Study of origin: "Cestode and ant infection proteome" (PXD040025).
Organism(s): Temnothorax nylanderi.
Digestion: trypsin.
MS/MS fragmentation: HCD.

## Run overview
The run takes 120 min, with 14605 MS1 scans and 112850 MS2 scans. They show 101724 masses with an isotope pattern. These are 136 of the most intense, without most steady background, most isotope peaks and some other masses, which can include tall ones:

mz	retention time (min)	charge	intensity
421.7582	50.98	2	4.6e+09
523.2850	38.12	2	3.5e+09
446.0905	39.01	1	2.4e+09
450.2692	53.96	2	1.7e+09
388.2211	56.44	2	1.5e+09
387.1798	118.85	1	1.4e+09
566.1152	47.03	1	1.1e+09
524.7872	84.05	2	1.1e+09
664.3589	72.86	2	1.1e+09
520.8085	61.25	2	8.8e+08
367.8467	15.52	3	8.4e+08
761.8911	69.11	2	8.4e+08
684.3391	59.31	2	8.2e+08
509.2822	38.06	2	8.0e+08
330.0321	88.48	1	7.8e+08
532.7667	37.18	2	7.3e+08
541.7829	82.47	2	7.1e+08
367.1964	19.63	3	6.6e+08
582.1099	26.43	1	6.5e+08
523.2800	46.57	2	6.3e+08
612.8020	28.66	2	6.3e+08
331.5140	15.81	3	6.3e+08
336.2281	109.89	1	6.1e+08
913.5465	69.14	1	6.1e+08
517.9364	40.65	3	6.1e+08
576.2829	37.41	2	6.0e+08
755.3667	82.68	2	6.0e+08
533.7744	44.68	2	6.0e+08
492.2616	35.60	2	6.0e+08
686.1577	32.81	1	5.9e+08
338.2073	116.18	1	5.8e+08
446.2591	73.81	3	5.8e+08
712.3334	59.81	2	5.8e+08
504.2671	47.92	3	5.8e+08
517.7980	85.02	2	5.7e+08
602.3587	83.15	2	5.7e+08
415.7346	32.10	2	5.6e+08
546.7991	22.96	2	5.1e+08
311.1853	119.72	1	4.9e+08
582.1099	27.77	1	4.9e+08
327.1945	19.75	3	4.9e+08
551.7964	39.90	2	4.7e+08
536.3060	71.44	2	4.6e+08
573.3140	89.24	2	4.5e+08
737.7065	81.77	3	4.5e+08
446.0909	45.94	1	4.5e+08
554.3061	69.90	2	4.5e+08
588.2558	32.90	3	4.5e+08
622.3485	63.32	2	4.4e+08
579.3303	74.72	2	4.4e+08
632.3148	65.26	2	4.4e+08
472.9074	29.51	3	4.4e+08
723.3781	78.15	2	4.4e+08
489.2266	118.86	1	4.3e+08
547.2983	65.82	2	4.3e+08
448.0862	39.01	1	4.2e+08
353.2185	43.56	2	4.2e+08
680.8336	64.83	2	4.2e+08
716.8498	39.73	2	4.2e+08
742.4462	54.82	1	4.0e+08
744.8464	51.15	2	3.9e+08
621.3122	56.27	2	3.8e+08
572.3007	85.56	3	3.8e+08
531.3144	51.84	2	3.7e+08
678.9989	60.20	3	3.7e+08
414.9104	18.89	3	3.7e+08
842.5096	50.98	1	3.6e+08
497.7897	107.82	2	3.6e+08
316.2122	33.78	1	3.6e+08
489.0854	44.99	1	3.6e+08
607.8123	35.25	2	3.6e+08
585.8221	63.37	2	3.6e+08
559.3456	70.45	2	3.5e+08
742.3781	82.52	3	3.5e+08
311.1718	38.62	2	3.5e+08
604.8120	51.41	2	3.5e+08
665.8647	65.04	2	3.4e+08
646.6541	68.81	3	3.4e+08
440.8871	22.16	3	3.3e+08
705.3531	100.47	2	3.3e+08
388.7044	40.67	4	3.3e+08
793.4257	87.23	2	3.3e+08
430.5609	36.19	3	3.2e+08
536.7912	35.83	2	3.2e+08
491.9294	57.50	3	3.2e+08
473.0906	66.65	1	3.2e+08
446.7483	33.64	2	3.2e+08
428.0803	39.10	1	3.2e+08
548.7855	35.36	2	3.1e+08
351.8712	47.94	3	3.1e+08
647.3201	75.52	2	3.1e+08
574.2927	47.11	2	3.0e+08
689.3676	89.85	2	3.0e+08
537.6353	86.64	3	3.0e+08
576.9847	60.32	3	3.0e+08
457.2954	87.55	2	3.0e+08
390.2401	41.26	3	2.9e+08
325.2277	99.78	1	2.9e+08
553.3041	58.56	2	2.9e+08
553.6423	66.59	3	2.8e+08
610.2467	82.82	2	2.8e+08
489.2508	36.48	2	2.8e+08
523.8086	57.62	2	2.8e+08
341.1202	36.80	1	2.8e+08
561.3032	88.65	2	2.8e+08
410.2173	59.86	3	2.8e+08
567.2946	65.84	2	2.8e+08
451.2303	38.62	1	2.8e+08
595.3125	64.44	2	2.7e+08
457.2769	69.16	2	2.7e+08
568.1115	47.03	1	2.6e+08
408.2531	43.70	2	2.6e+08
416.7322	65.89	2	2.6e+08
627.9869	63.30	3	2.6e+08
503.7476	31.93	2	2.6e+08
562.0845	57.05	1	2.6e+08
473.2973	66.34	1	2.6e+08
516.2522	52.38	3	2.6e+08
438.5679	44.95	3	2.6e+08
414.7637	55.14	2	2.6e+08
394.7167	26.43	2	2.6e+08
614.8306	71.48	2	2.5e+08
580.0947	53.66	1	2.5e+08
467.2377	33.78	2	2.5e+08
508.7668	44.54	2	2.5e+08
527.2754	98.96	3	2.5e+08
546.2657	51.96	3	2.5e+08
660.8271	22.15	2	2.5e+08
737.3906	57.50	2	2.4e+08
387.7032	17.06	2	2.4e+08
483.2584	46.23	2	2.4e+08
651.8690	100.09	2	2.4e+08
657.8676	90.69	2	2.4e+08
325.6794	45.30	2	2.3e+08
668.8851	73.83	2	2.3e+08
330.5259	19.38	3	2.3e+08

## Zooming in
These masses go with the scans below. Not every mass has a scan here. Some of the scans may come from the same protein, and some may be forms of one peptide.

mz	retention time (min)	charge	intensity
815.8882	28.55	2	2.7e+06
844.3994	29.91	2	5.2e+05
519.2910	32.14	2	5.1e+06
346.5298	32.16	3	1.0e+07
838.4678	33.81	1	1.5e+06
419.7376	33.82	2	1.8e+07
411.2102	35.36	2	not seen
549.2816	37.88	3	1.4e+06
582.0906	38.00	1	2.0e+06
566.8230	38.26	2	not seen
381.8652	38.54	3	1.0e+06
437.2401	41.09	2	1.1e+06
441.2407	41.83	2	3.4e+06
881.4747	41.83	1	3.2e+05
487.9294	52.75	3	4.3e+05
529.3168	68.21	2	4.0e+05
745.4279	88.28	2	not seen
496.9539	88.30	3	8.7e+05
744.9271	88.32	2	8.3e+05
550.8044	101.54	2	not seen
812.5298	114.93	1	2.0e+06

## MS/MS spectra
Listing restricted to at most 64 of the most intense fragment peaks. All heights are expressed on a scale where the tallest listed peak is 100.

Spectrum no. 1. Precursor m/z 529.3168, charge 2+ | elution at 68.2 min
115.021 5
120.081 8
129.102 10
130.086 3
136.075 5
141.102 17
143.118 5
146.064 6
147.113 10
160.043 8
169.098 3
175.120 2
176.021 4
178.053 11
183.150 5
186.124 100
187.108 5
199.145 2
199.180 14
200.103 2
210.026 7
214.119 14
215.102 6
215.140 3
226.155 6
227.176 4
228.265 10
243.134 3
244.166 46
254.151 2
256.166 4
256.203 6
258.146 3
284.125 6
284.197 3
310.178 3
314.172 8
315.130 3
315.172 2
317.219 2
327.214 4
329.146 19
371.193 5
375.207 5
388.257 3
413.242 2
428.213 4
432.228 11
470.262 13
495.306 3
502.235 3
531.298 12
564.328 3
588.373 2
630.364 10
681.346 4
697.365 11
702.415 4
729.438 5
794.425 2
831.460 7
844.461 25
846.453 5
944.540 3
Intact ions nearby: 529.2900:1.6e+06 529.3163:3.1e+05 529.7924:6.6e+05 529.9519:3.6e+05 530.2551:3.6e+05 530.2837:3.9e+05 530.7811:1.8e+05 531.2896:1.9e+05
Call: LLENSIAGLK
Conf.: 90%
Assigned peaks: 129.102 = y1-H2O, 130.086 = y1-NH3, 147.113 = y1, 199.180 = a2, 227.176 = b2, 317.219 = y3, 388.257 = y4, 470.262 = b4, 588.373 = y6, 702.415 = y7, 831.460 = y8, 944.540 = y9

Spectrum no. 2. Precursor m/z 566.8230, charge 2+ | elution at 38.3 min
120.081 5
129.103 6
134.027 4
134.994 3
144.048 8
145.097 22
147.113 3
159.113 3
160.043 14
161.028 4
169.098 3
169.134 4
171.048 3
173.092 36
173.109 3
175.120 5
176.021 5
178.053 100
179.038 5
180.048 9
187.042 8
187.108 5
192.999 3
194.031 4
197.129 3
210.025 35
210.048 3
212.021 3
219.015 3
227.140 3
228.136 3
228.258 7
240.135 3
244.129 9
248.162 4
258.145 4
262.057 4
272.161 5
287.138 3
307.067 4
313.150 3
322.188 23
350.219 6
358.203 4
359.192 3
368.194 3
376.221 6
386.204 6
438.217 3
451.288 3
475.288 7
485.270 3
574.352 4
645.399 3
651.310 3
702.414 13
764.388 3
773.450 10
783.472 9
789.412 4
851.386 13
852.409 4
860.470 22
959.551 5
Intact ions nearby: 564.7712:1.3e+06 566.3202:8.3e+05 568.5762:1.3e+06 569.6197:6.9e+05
Call: TAVSAGAVVQTK via the M+1 peak
Conf.: 99%
Assigned peaks: 129.103 = y1-H2O, 145.097 = a2, 147.113 = y1, 173.092 = b2, 228.136 = int(GAV), 240.135 = int(AVS-H2O), 248.162 = y2, 258.145 = int(AVS), 272.161 = b3, 358.203 = y3-H2O, 359.192 = b4, 376.221 = y3, 475.288 = y4, 574.352 = y5, 645.399 = y6, 702.414 = y7, 773.450 = y8, 959.551 = y10

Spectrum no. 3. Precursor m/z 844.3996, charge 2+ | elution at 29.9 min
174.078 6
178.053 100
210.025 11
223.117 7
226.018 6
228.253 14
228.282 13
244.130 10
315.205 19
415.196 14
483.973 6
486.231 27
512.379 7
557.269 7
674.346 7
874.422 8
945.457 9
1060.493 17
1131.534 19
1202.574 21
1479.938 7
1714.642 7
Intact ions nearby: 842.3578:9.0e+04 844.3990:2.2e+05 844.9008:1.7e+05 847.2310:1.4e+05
Call: (cam)-VSGNAAADAAESNSAPAK
Conf.: 70%
Other possibilities: another sequence or form - 30%
Assigned peaks: 244.130 = b2, 315.205 = y3, 415.196 = b4, 486.231 = b5, 557.269 = b6, 674.346 = y7, 874.422 = y9, 945.457 = y10, 1060.493 = y11, 1131.534 = y12, 1202.574 = y13

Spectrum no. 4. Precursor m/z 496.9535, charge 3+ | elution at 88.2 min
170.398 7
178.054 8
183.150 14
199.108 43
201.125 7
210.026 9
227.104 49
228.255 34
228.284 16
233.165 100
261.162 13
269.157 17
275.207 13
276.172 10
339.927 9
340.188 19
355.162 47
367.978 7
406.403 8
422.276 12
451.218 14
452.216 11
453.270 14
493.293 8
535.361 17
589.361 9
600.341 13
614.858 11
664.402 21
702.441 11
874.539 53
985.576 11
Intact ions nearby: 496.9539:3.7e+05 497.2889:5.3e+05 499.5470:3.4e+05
Call: FLPEQPIELFKK
Conf.: 99%
Assigned peaks: 199.108 = int(PE-CO), 227.104 = int(PE), 233.165 = a2, 261.162 = b2, 275.207 = y2, 276.172 = int(FK), 340.188 = int(LPE), 355.162 = int(PEQ), 422.276 = y3, 452.216 = int(PEQP), 453.270 = int(PIEL), 493.293 = y8-NH3++, 535.361 = y4, 600.341 = int(PIELF), 664.402 = y5, 874.539 = y7, 985.576 = y8-NH3

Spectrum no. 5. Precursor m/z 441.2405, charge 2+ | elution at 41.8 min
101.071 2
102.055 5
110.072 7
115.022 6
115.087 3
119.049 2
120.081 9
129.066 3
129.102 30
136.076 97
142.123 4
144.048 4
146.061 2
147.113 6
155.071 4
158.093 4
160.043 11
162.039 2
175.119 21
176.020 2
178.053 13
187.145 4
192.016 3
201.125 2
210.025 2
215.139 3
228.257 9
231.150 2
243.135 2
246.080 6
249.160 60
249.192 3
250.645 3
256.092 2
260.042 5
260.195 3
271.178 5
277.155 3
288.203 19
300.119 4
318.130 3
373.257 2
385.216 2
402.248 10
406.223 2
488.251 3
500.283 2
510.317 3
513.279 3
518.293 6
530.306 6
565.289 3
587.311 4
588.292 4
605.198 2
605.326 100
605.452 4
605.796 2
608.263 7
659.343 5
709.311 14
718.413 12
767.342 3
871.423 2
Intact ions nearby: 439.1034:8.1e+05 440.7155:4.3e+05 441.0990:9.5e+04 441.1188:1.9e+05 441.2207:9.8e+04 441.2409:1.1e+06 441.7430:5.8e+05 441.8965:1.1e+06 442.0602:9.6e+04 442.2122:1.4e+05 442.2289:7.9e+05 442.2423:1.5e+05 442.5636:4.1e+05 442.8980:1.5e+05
Call: YISTELR
Conf.: 85%
Other possibilities: another sequence or form - 15%
Assigned peaks: 102.055 = immonium E, 136.076 = immonium Y, 158.093 = y1-NH3, 175.119 = y1, 201.125 = int(IS), 215.139 = int(EL-CO), 243.135 = int(EL), 249.160 = a2, 250.645 = y4-H2O++, 271.178 = y2-NH3, 277.155 = b2, 288.203 = y2, 300.119 = int(STE-H2O), 318.130 = int(STE), 500.283 = y4-H2O, 518.293 = y4, 587.311 = y5-H2O, 605.326 = y5, 718.413 = y6

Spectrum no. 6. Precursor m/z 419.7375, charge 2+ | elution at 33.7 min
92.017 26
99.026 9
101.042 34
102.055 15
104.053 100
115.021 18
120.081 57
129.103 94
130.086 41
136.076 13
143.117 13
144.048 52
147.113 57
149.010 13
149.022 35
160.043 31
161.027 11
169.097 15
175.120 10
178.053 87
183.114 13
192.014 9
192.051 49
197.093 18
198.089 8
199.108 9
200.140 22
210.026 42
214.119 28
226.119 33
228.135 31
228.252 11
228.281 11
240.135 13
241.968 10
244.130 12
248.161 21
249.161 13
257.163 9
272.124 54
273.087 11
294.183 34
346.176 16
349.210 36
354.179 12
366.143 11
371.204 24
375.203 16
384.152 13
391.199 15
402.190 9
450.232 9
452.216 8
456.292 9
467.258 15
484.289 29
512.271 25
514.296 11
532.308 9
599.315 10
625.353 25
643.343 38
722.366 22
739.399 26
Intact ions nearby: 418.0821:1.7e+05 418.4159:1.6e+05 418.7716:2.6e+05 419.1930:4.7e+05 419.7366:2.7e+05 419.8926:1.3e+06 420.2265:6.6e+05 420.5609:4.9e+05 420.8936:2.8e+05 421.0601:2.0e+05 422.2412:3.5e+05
Call: VNIYTTK
Conf.: 99%
Assigned peaks: 129.103 = y1-H2O, 130.086 = y1-NH3, 136.076 = immonium Y, 147.113 = y1, 197.093 = b2-NH3, 214.119 = b2, 248.161 = y2, 349.210 = y3, 512.271 = y4, 625.353 = y5, 722.366 = y6-NH3, 739.399 = y6

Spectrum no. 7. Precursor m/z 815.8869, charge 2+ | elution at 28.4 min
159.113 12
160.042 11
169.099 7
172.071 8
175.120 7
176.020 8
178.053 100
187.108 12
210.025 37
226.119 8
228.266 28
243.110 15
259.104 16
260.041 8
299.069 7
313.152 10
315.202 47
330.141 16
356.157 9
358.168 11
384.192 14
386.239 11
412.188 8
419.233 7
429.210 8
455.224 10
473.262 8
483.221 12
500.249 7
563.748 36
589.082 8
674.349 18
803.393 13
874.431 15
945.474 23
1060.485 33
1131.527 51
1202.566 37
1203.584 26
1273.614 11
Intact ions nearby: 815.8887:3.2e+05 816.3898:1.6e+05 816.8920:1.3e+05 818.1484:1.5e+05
Call: VSGNAAADAAESNSAPAK
Conf.: 99%
Assigned peaks: 159.113 = a2, 169.099 = b2-H2O, 172.071 = int(GN), 187.108 = b2, 226.119 = b3-H2O, 243.110 = int(GNA), 259.104 = int(SGN), 315.202 = y3, 330.141 = int(SGNA), 358.168 = b4, 386.239 = y4, 412.188 = b5-NH3, 429.210 = b5, 483.221 = b6-NH3, 500.249 = b6, 674.349 = y7, 803.393 = y8, 874.431 = y9, 945.474 = y10, 1060.485 = y11, 1131.527 = y12, 1202.566 = y13, 1273.614 = y14

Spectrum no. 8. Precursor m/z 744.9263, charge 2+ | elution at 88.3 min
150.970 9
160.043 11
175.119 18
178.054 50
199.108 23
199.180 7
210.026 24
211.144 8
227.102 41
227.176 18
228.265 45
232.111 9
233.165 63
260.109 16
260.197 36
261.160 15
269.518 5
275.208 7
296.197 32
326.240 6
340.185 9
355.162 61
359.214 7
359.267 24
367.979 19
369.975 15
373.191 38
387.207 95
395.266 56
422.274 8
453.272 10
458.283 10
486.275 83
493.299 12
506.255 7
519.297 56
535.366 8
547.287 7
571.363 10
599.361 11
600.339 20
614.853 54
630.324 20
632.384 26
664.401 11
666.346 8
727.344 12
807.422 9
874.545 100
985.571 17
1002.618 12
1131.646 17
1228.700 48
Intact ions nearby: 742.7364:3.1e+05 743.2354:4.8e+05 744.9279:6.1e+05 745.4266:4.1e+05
Same neutral mass as scan 4, at another charge and at about the same time. Shared peaks include that scan's b2, y2, y3, y4, y5 and y7.
Call: FLPEQPIELFKK
Conf.: 99%
Assigned peaks: 233.165 = a2, 261.160 = b2, 275.208 = y2, 355.162 = int(PEQ), 422.274 = y3, 453.272 = int(PIEL), 493.299 = y8-NH3++, 535.366 = y4, 600.339 = int(PIELF), 614.853 = y10++, 664.401 = y5, 874.545 = y7, 985.571 = y8-NH3, 1131.646 = y9, 1228.700 = y10

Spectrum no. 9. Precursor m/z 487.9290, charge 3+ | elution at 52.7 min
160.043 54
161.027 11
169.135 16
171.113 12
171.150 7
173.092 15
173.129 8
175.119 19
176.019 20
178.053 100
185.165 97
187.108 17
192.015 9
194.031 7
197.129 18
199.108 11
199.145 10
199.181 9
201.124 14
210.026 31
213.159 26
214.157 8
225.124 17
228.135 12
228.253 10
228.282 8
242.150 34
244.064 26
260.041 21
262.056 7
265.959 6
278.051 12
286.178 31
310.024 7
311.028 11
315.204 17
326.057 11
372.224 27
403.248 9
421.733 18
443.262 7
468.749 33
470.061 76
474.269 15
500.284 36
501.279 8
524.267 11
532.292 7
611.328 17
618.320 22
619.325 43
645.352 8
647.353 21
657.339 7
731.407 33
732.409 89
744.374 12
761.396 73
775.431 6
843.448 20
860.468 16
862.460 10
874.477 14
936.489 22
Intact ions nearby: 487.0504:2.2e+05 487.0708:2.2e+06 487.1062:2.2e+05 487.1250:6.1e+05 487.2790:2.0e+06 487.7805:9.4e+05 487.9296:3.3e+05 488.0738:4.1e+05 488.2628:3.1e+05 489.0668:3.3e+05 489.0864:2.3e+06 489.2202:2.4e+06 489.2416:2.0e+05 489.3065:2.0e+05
Call: TPVVEPEVHGIER
Conf.: 70%
Other possibilities: another sequence or form - 30%
Assigned peaks: 171.113 = a2, 175.119 = y1, 199.108 = b2, 468.749 = y8++, 474.269 = y4, 524.267 = y9-H2O++, 611.328 = y5, 936.489 = y8

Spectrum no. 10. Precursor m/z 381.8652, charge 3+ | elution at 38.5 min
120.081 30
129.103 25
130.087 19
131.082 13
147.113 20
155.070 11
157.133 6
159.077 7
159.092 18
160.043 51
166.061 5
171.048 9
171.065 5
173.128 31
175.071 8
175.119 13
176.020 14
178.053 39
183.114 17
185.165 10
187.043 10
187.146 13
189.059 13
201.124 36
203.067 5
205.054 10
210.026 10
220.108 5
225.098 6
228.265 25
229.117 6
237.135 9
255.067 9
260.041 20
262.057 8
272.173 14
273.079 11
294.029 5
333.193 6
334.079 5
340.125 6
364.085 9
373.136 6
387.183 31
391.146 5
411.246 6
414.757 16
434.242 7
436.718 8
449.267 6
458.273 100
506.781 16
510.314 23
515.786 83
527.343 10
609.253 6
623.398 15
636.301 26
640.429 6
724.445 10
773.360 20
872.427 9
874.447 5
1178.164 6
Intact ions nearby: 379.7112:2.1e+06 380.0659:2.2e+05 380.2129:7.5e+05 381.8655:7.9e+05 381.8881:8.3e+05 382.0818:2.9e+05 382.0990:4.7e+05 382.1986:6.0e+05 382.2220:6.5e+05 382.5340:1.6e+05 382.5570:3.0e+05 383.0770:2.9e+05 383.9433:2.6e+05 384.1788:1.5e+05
Call: ASLVHSDTWK
Conf.: 99%
Assigned peaks: 129.103 = y1-H2O, 130.087 = y1-NH3, 131.082 = a2, 147.113 = y1, 159.077 = b2, 159.092 = immonium W, 333.193 = y2, 387.183 = y6++, 434.242 = y3, 436.718 = y7++, 636.301 = y5, 773.360 = y6, 872.427 = y7

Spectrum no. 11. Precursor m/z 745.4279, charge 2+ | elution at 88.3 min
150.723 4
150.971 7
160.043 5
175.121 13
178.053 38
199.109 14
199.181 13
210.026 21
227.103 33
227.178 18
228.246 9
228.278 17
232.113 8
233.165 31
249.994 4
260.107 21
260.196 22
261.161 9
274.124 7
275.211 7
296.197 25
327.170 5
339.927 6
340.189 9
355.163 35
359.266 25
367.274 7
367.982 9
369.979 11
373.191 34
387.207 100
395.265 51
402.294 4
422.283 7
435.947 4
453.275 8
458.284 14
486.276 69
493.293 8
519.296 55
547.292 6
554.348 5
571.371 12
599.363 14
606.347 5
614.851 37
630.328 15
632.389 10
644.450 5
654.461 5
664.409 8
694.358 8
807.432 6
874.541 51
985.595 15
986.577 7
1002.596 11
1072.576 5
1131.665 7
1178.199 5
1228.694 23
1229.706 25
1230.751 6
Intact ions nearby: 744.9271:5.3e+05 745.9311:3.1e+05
Call: FLPEQPIELFKK via the M+1 peak
Conf.: 99%
Assigned peaks: 233.165 = a2, 261.161 = b2, 275.211 = y2, 422.283 = y3, 493.293 = y8-NH3++, 606.347 = y10-NH3++, 614.851 = y10++, 664.409 = y5, 694.358 = b6-H2O, 807.432 = b7-H2O, 874.541 = y7, 1002.596 = y8, 1228.694 = y10, 1229.706 = y10 13C

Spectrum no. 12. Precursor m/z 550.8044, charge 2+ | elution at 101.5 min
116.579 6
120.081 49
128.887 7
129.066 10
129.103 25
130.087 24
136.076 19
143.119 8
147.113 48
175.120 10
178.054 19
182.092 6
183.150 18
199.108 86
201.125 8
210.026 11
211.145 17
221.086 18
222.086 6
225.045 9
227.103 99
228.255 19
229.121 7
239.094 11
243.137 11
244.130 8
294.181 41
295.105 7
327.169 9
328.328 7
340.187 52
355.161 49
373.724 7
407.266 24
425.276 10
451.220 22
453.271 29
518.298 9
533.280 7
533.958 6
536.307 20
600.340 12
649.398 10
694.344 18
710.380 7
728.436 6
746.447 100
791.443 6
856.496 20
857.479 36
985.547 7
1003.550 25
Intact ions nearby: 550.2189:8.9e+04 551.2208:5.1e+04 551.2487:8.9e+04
Call: PEQPIELFK
Conf.: 99%
Assigned peaks: 120.081 = immonium F, 129.103 = y1-H2O, 130.087 = y1-NH3, 147.113 = y1, 183.150 = int(PI-CO), 199.108 = a2, 211.145 = int(PI), 227.103 = b2, 243.137 = int(IE), 294.181 = y2, 327.169 = a3, 340.187 = int(PIE), 355.161 = b3, 373.724 = y6++, 407.266 = y3, 453.271 = int(PIEL), 518.298 = y4-H2O, 536.307 = y4, 600.340 = int(PIELF), 649.398 = y5, 694.344 = b6, 728.436 = y6-H2O, 746.447 = y6, 856.496 = y7-H2O, 857.479 = y7-NH3, 985.547 = y8-H2O, 1003.550 = y8

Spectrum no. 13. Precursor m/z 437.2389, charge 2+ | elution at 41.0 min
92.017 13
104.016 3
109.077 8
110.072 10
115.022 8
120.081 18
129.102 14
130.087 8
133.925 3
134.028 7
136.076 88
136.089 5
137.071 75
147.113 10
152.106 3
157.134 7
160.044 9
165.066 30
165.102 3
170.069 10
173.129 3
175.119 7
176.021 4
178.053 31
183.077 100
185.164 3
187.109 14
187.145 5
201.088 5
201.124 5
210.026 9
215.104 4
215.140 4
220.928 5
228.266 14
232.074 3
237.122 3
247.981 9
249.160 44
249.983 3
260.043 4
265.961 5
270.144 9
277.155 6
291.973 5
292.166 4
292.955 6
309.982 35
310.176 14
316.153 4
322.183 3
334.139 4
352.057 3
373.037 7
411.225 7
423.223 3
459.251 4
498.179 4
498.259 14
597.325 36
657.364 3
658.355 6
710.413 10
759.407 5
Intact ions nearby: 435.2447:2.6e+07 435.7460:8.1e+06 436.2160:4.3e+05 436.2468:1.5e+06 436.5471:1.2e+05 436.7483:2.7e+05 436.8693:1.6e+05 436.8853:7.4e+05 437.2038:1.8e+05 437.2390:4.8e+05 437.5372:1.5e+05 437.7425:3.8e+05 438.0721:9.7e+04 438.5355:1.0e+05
Call: YIVSTYK
Conf.: 99%
Assigned peaks: 129.102 = y1-H2O, 130.087 = y1-NH3, 136.076 = immonium Y, 147.113 = y1, 249.160 = a2, 277.155 = b2, 292.166 = y2-H2O, 310.176 = y2, 411.225 = y3, 498.259 = y4, 597.325 = y5, 710.413 = y6

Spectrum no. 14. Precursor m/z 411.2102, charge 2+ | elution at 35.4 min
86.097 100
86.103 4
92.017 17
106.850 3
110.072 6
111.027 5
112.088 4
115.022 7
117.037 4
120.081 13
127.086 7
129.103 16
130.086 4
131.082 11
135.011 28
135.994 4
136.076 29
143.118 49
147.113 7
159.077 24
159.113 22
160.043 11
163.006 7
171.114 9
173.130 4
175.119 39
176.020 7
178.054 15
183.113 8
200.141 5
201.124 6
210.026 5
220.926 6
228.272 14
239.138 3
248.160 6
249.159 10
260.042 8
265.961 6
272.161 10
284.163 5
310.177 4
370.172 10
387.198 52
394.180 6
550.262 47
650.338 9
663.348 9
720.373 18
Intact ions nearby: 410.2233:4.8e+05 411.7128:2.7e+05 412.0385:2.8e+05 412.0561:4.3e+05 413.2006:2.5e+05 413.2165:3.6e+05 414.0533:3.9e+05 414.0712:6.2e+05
Call: TGLYPDR
Conf.: 85%
Other possibilities: another sequence or form - 15%
Assigned peaks: 86.097 = immonium L/I, 112.088 = immonium R-NH3, 131.082 = a2, 136.076 = immonium Y, 143.118 = int(GL-CO), 159.077 = b2, 171.114 = int(GL), 175.119 = y1, 272.161 = b3, 370.172 = y3-NH3, 387.198 = y3, 550.262 = y4, 663.348 = y5, 720.373 = y6

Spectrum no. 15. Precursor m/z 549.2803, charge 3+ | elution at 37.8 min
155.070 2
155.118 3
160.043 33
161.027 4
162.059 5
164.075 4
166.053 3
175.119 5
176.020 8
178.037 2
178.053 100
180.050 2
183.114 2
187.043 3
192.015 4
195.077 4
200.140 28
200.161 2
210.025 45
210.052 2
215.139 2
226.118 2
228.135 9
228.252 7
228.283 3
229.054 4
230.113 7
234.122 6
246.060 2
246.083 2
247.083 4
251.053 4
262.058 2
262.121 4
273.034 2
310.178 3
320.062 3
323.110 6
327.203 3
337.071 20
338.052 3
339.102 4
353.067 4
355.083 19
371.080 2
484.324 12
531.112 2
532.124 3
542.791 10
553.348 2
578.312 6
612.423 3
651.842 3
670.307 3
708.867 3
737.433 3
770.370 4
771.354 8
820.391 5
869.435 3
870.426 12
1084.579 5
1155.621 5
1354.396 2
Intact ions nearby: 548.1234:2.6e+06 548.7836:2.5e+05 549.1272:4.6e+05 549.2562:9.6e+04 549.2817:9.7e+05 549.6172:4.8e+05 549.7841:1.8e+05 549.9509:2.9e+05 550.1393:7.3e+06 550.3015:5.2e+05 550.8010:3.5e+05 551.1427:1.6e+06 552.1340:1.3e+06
Call: TQNFAGGDENKPIVR
Conf.: 90%
Assigned peaks: 175.119 = y1, 230.113 = b2, 484.324 = y4, 542.791 = y10++, 578.312 = y11++, 612.423 = y5, 651.842 = y12++, 708.867 = y13++, 1084.579 = y10, 1155.621 = y11

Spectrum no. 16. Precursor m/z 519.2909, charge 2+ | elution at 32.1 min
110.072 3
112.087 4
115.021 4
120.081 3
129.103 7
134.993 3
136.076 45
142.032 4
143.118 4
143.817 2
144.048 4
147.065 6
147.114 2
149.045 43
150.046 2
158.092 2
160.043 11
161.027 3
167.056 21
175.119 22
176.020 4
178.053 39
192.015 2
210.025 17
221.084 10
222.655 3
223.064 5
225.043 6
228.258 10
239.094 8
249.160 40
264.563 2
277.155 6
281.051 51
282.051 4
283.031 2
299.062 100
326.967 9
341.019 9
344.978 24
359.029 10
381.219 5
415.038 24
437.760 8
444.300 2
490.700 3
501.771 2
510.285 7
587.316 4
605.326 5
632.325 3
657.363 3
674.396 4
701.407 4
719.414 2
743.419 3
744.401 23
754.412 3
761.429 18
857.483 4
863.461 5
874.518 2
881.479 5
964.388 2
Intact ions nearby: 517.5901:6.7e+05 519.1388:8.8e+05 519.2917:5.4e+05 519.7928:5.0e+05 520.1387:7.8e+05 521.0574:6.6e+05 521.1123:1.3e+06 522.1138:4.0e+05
Relative to scan 5, the neutral mass is about 156.10 Da heavier. Shared peaks include scan 5's b2 and y1. Moved by the same mass: that scan's y2 to 444.300 (y3 here), y4 to 674.396 (y5 here), y5 to 761.429 (y6 here), y6 to 874.518 (y7 here).
Call: YISTELRR
Conf.: 95%
Assigned peaks: 112.087 = immonium R-NH3, 136.076 = immonium Y, 158.092 = y1-NH3, 175.119 = y1, 249.160 = a2, 277.155 = b2, 381.219 = y6++, 437.760 = y7++, 444.300 = y3, 510.285 = precursor-H2O++, 657.363 = y5-NH3, 674.396 = y5, 743.419 = y6-H2O, 744.401 = y6-NH3, 761.429 = y6, 857.483 = y7-NH3, 863.461 = b7, 874.518 = y7

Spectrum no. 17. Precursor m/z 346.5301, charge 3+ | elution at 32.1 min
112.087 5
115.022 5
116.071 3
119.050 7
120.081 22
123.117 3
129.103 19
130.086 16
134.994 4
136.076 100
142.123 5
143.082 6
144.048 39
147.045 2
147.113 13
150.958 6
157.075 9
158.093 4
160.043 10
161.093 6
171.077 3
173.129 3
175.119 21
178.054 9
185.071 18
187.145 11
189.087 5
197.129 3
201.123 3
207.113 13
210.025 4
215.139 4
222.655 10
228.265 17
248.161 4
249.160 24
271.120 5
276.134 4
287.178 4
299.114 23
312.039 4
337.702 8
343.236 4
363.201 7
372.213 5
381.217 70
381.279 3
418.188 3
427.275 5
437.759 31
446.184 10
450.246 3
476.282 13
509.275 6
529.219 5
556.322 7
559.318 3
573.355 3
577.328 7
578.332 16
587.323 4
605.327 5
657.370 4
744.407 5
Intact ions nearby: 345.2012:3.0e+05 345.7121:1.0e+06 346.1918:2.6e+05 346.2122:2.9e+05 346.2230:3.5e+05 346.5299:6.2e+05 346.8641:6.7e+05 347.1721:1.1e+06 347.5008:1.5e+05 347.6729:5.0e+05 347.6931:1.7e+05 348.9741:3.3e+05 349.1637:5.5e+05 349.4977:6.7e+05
The same neutral mass as scan 16, in a different charge state and at about the same time. The peaks in common include scan 16's y1, y6++ and y7++.
Call: YISTELRR
Conf.: 99%
Assigned peaks: 112.087 = immonium R-NH3, 136.076 = immonium Y, 158.093 = y1-NH3, 161.093 = int(ST-CO), 171.077 = int(ST-H2O), 173.129 = int(IS-CO), 175.119 = y1, 189.087 = int(ST), 201.123 = int(IS), 222.655 = y3++, 249.160 = a2, 287.178 = y4++, 337.702 = y5++, 372.213 = y6-H2O++, 381.217 = y6++, 427.275 = y3-NH3, 437.759 = y7++, 556.322 = y4-NH3, 657.370 = y5-NH3, 744.407 = y6-NH3

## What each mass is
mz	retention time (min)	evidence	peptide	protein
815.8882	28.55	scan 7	VSGNAAADAAESNSAPAK	Late histone H1-like (A0A6J1R4M5)
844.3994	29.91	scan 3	(cam)-VSGNAAADAAESNSAPAK (uncertain)	Late histone H1-like (A0A6J1R4M5), if the peptide is right
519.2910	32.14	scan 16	YISTELRR	Transferrin-like domain-containing protein (A0A4S2KWE0)
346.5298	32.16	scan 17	YISTELRR	Transferrin-like domain-containing protein (A0A4S2KWE0)
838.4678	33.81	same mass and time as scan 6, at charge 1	VNIYTTK	Transferrin-like domain-containing protein (A0A4S2KWE0)
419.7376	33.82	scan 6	VNIYTTK	Transferrin-like domain-containing protein (A0A4S2KWE0)
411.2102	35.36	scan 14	TGLYPDR	Transferrin-like domain-containing protein (A0A4S2KWE0)
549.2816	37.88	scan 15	TQNFAGGDENKPIVR	Ectonucleoside triphosphate diphosphohydrolase 5-like isoform X1 (A0A6J1QL86)
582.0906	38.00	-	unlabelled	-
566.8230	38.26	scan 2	TAVSAGAVVQTK via the M+1 peak	Late histone H1-like (A0A6J1R4M5)
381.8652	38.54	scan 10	ASLVHSDTWK	Late histone H1-like (A0A6J1R4M5)
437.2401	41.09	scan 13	YIVSTYK	Late histone H1-like (A0A6J1R4M5)
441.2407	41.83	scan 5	YISTELR	Transferrin-like domain-containing protein (A0A4S2KWE0)
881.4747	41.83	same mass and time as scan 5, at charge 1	YISTELR	Transferrin-like domain-containing protein (A0A4S2KWE0)
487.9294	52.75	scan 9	TPVVEPEVHGIER (uncertain)	Transferrin-like domain-containing protein (A0A4S2KWE0), if the peptide is right
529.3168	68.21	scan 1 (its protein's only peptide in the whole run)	LLENSIAGLK	Actin-related protein 2/3 complex subunit (A0A6J1PVK7) (rests on one peptide)
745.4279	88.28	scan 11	FLPEQPIELFKK via the M+1 peak	Transferrin-like domain-containing protein (A0A4S2KWE0)
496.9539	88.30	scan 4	FLPEQPIELFKK	Transferrin-like domain-containing protein (A0A4S2KWE0)
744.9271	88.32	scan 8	FLPEQPIELFKK	Transferrin-like domain-containing protein (A0A4S2KWE0)
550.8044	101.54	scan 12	PEQPIELFK	Transferrin-like domain-containing protein (A0A4S2KWE0)
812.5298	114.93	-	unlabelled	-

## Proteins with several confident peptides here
- Scans 2, 7, 10 and 13: 4 peptides of Late histone H1-like (LOC112464821, A0A6J1R4M5, Temnothorax curvispinosus). These scans cover residues 5-22, 67-73, 89-100 and 126-135 of its 227 residues. Scan 3 may belong here too.
- Scans 4, 5, 6, 8, 11, 12, 14, 16 and 17: 6 peptides of Transferrin-like domain-containing protein (DBV15_07939, A0A4S2KWE0, Temnothorax longispinosus). These scans cover residues 1443-1449, 1644-1650, 1856-1867 and 1925-1932 of its 1992 residues. Scan 9 may belong here too.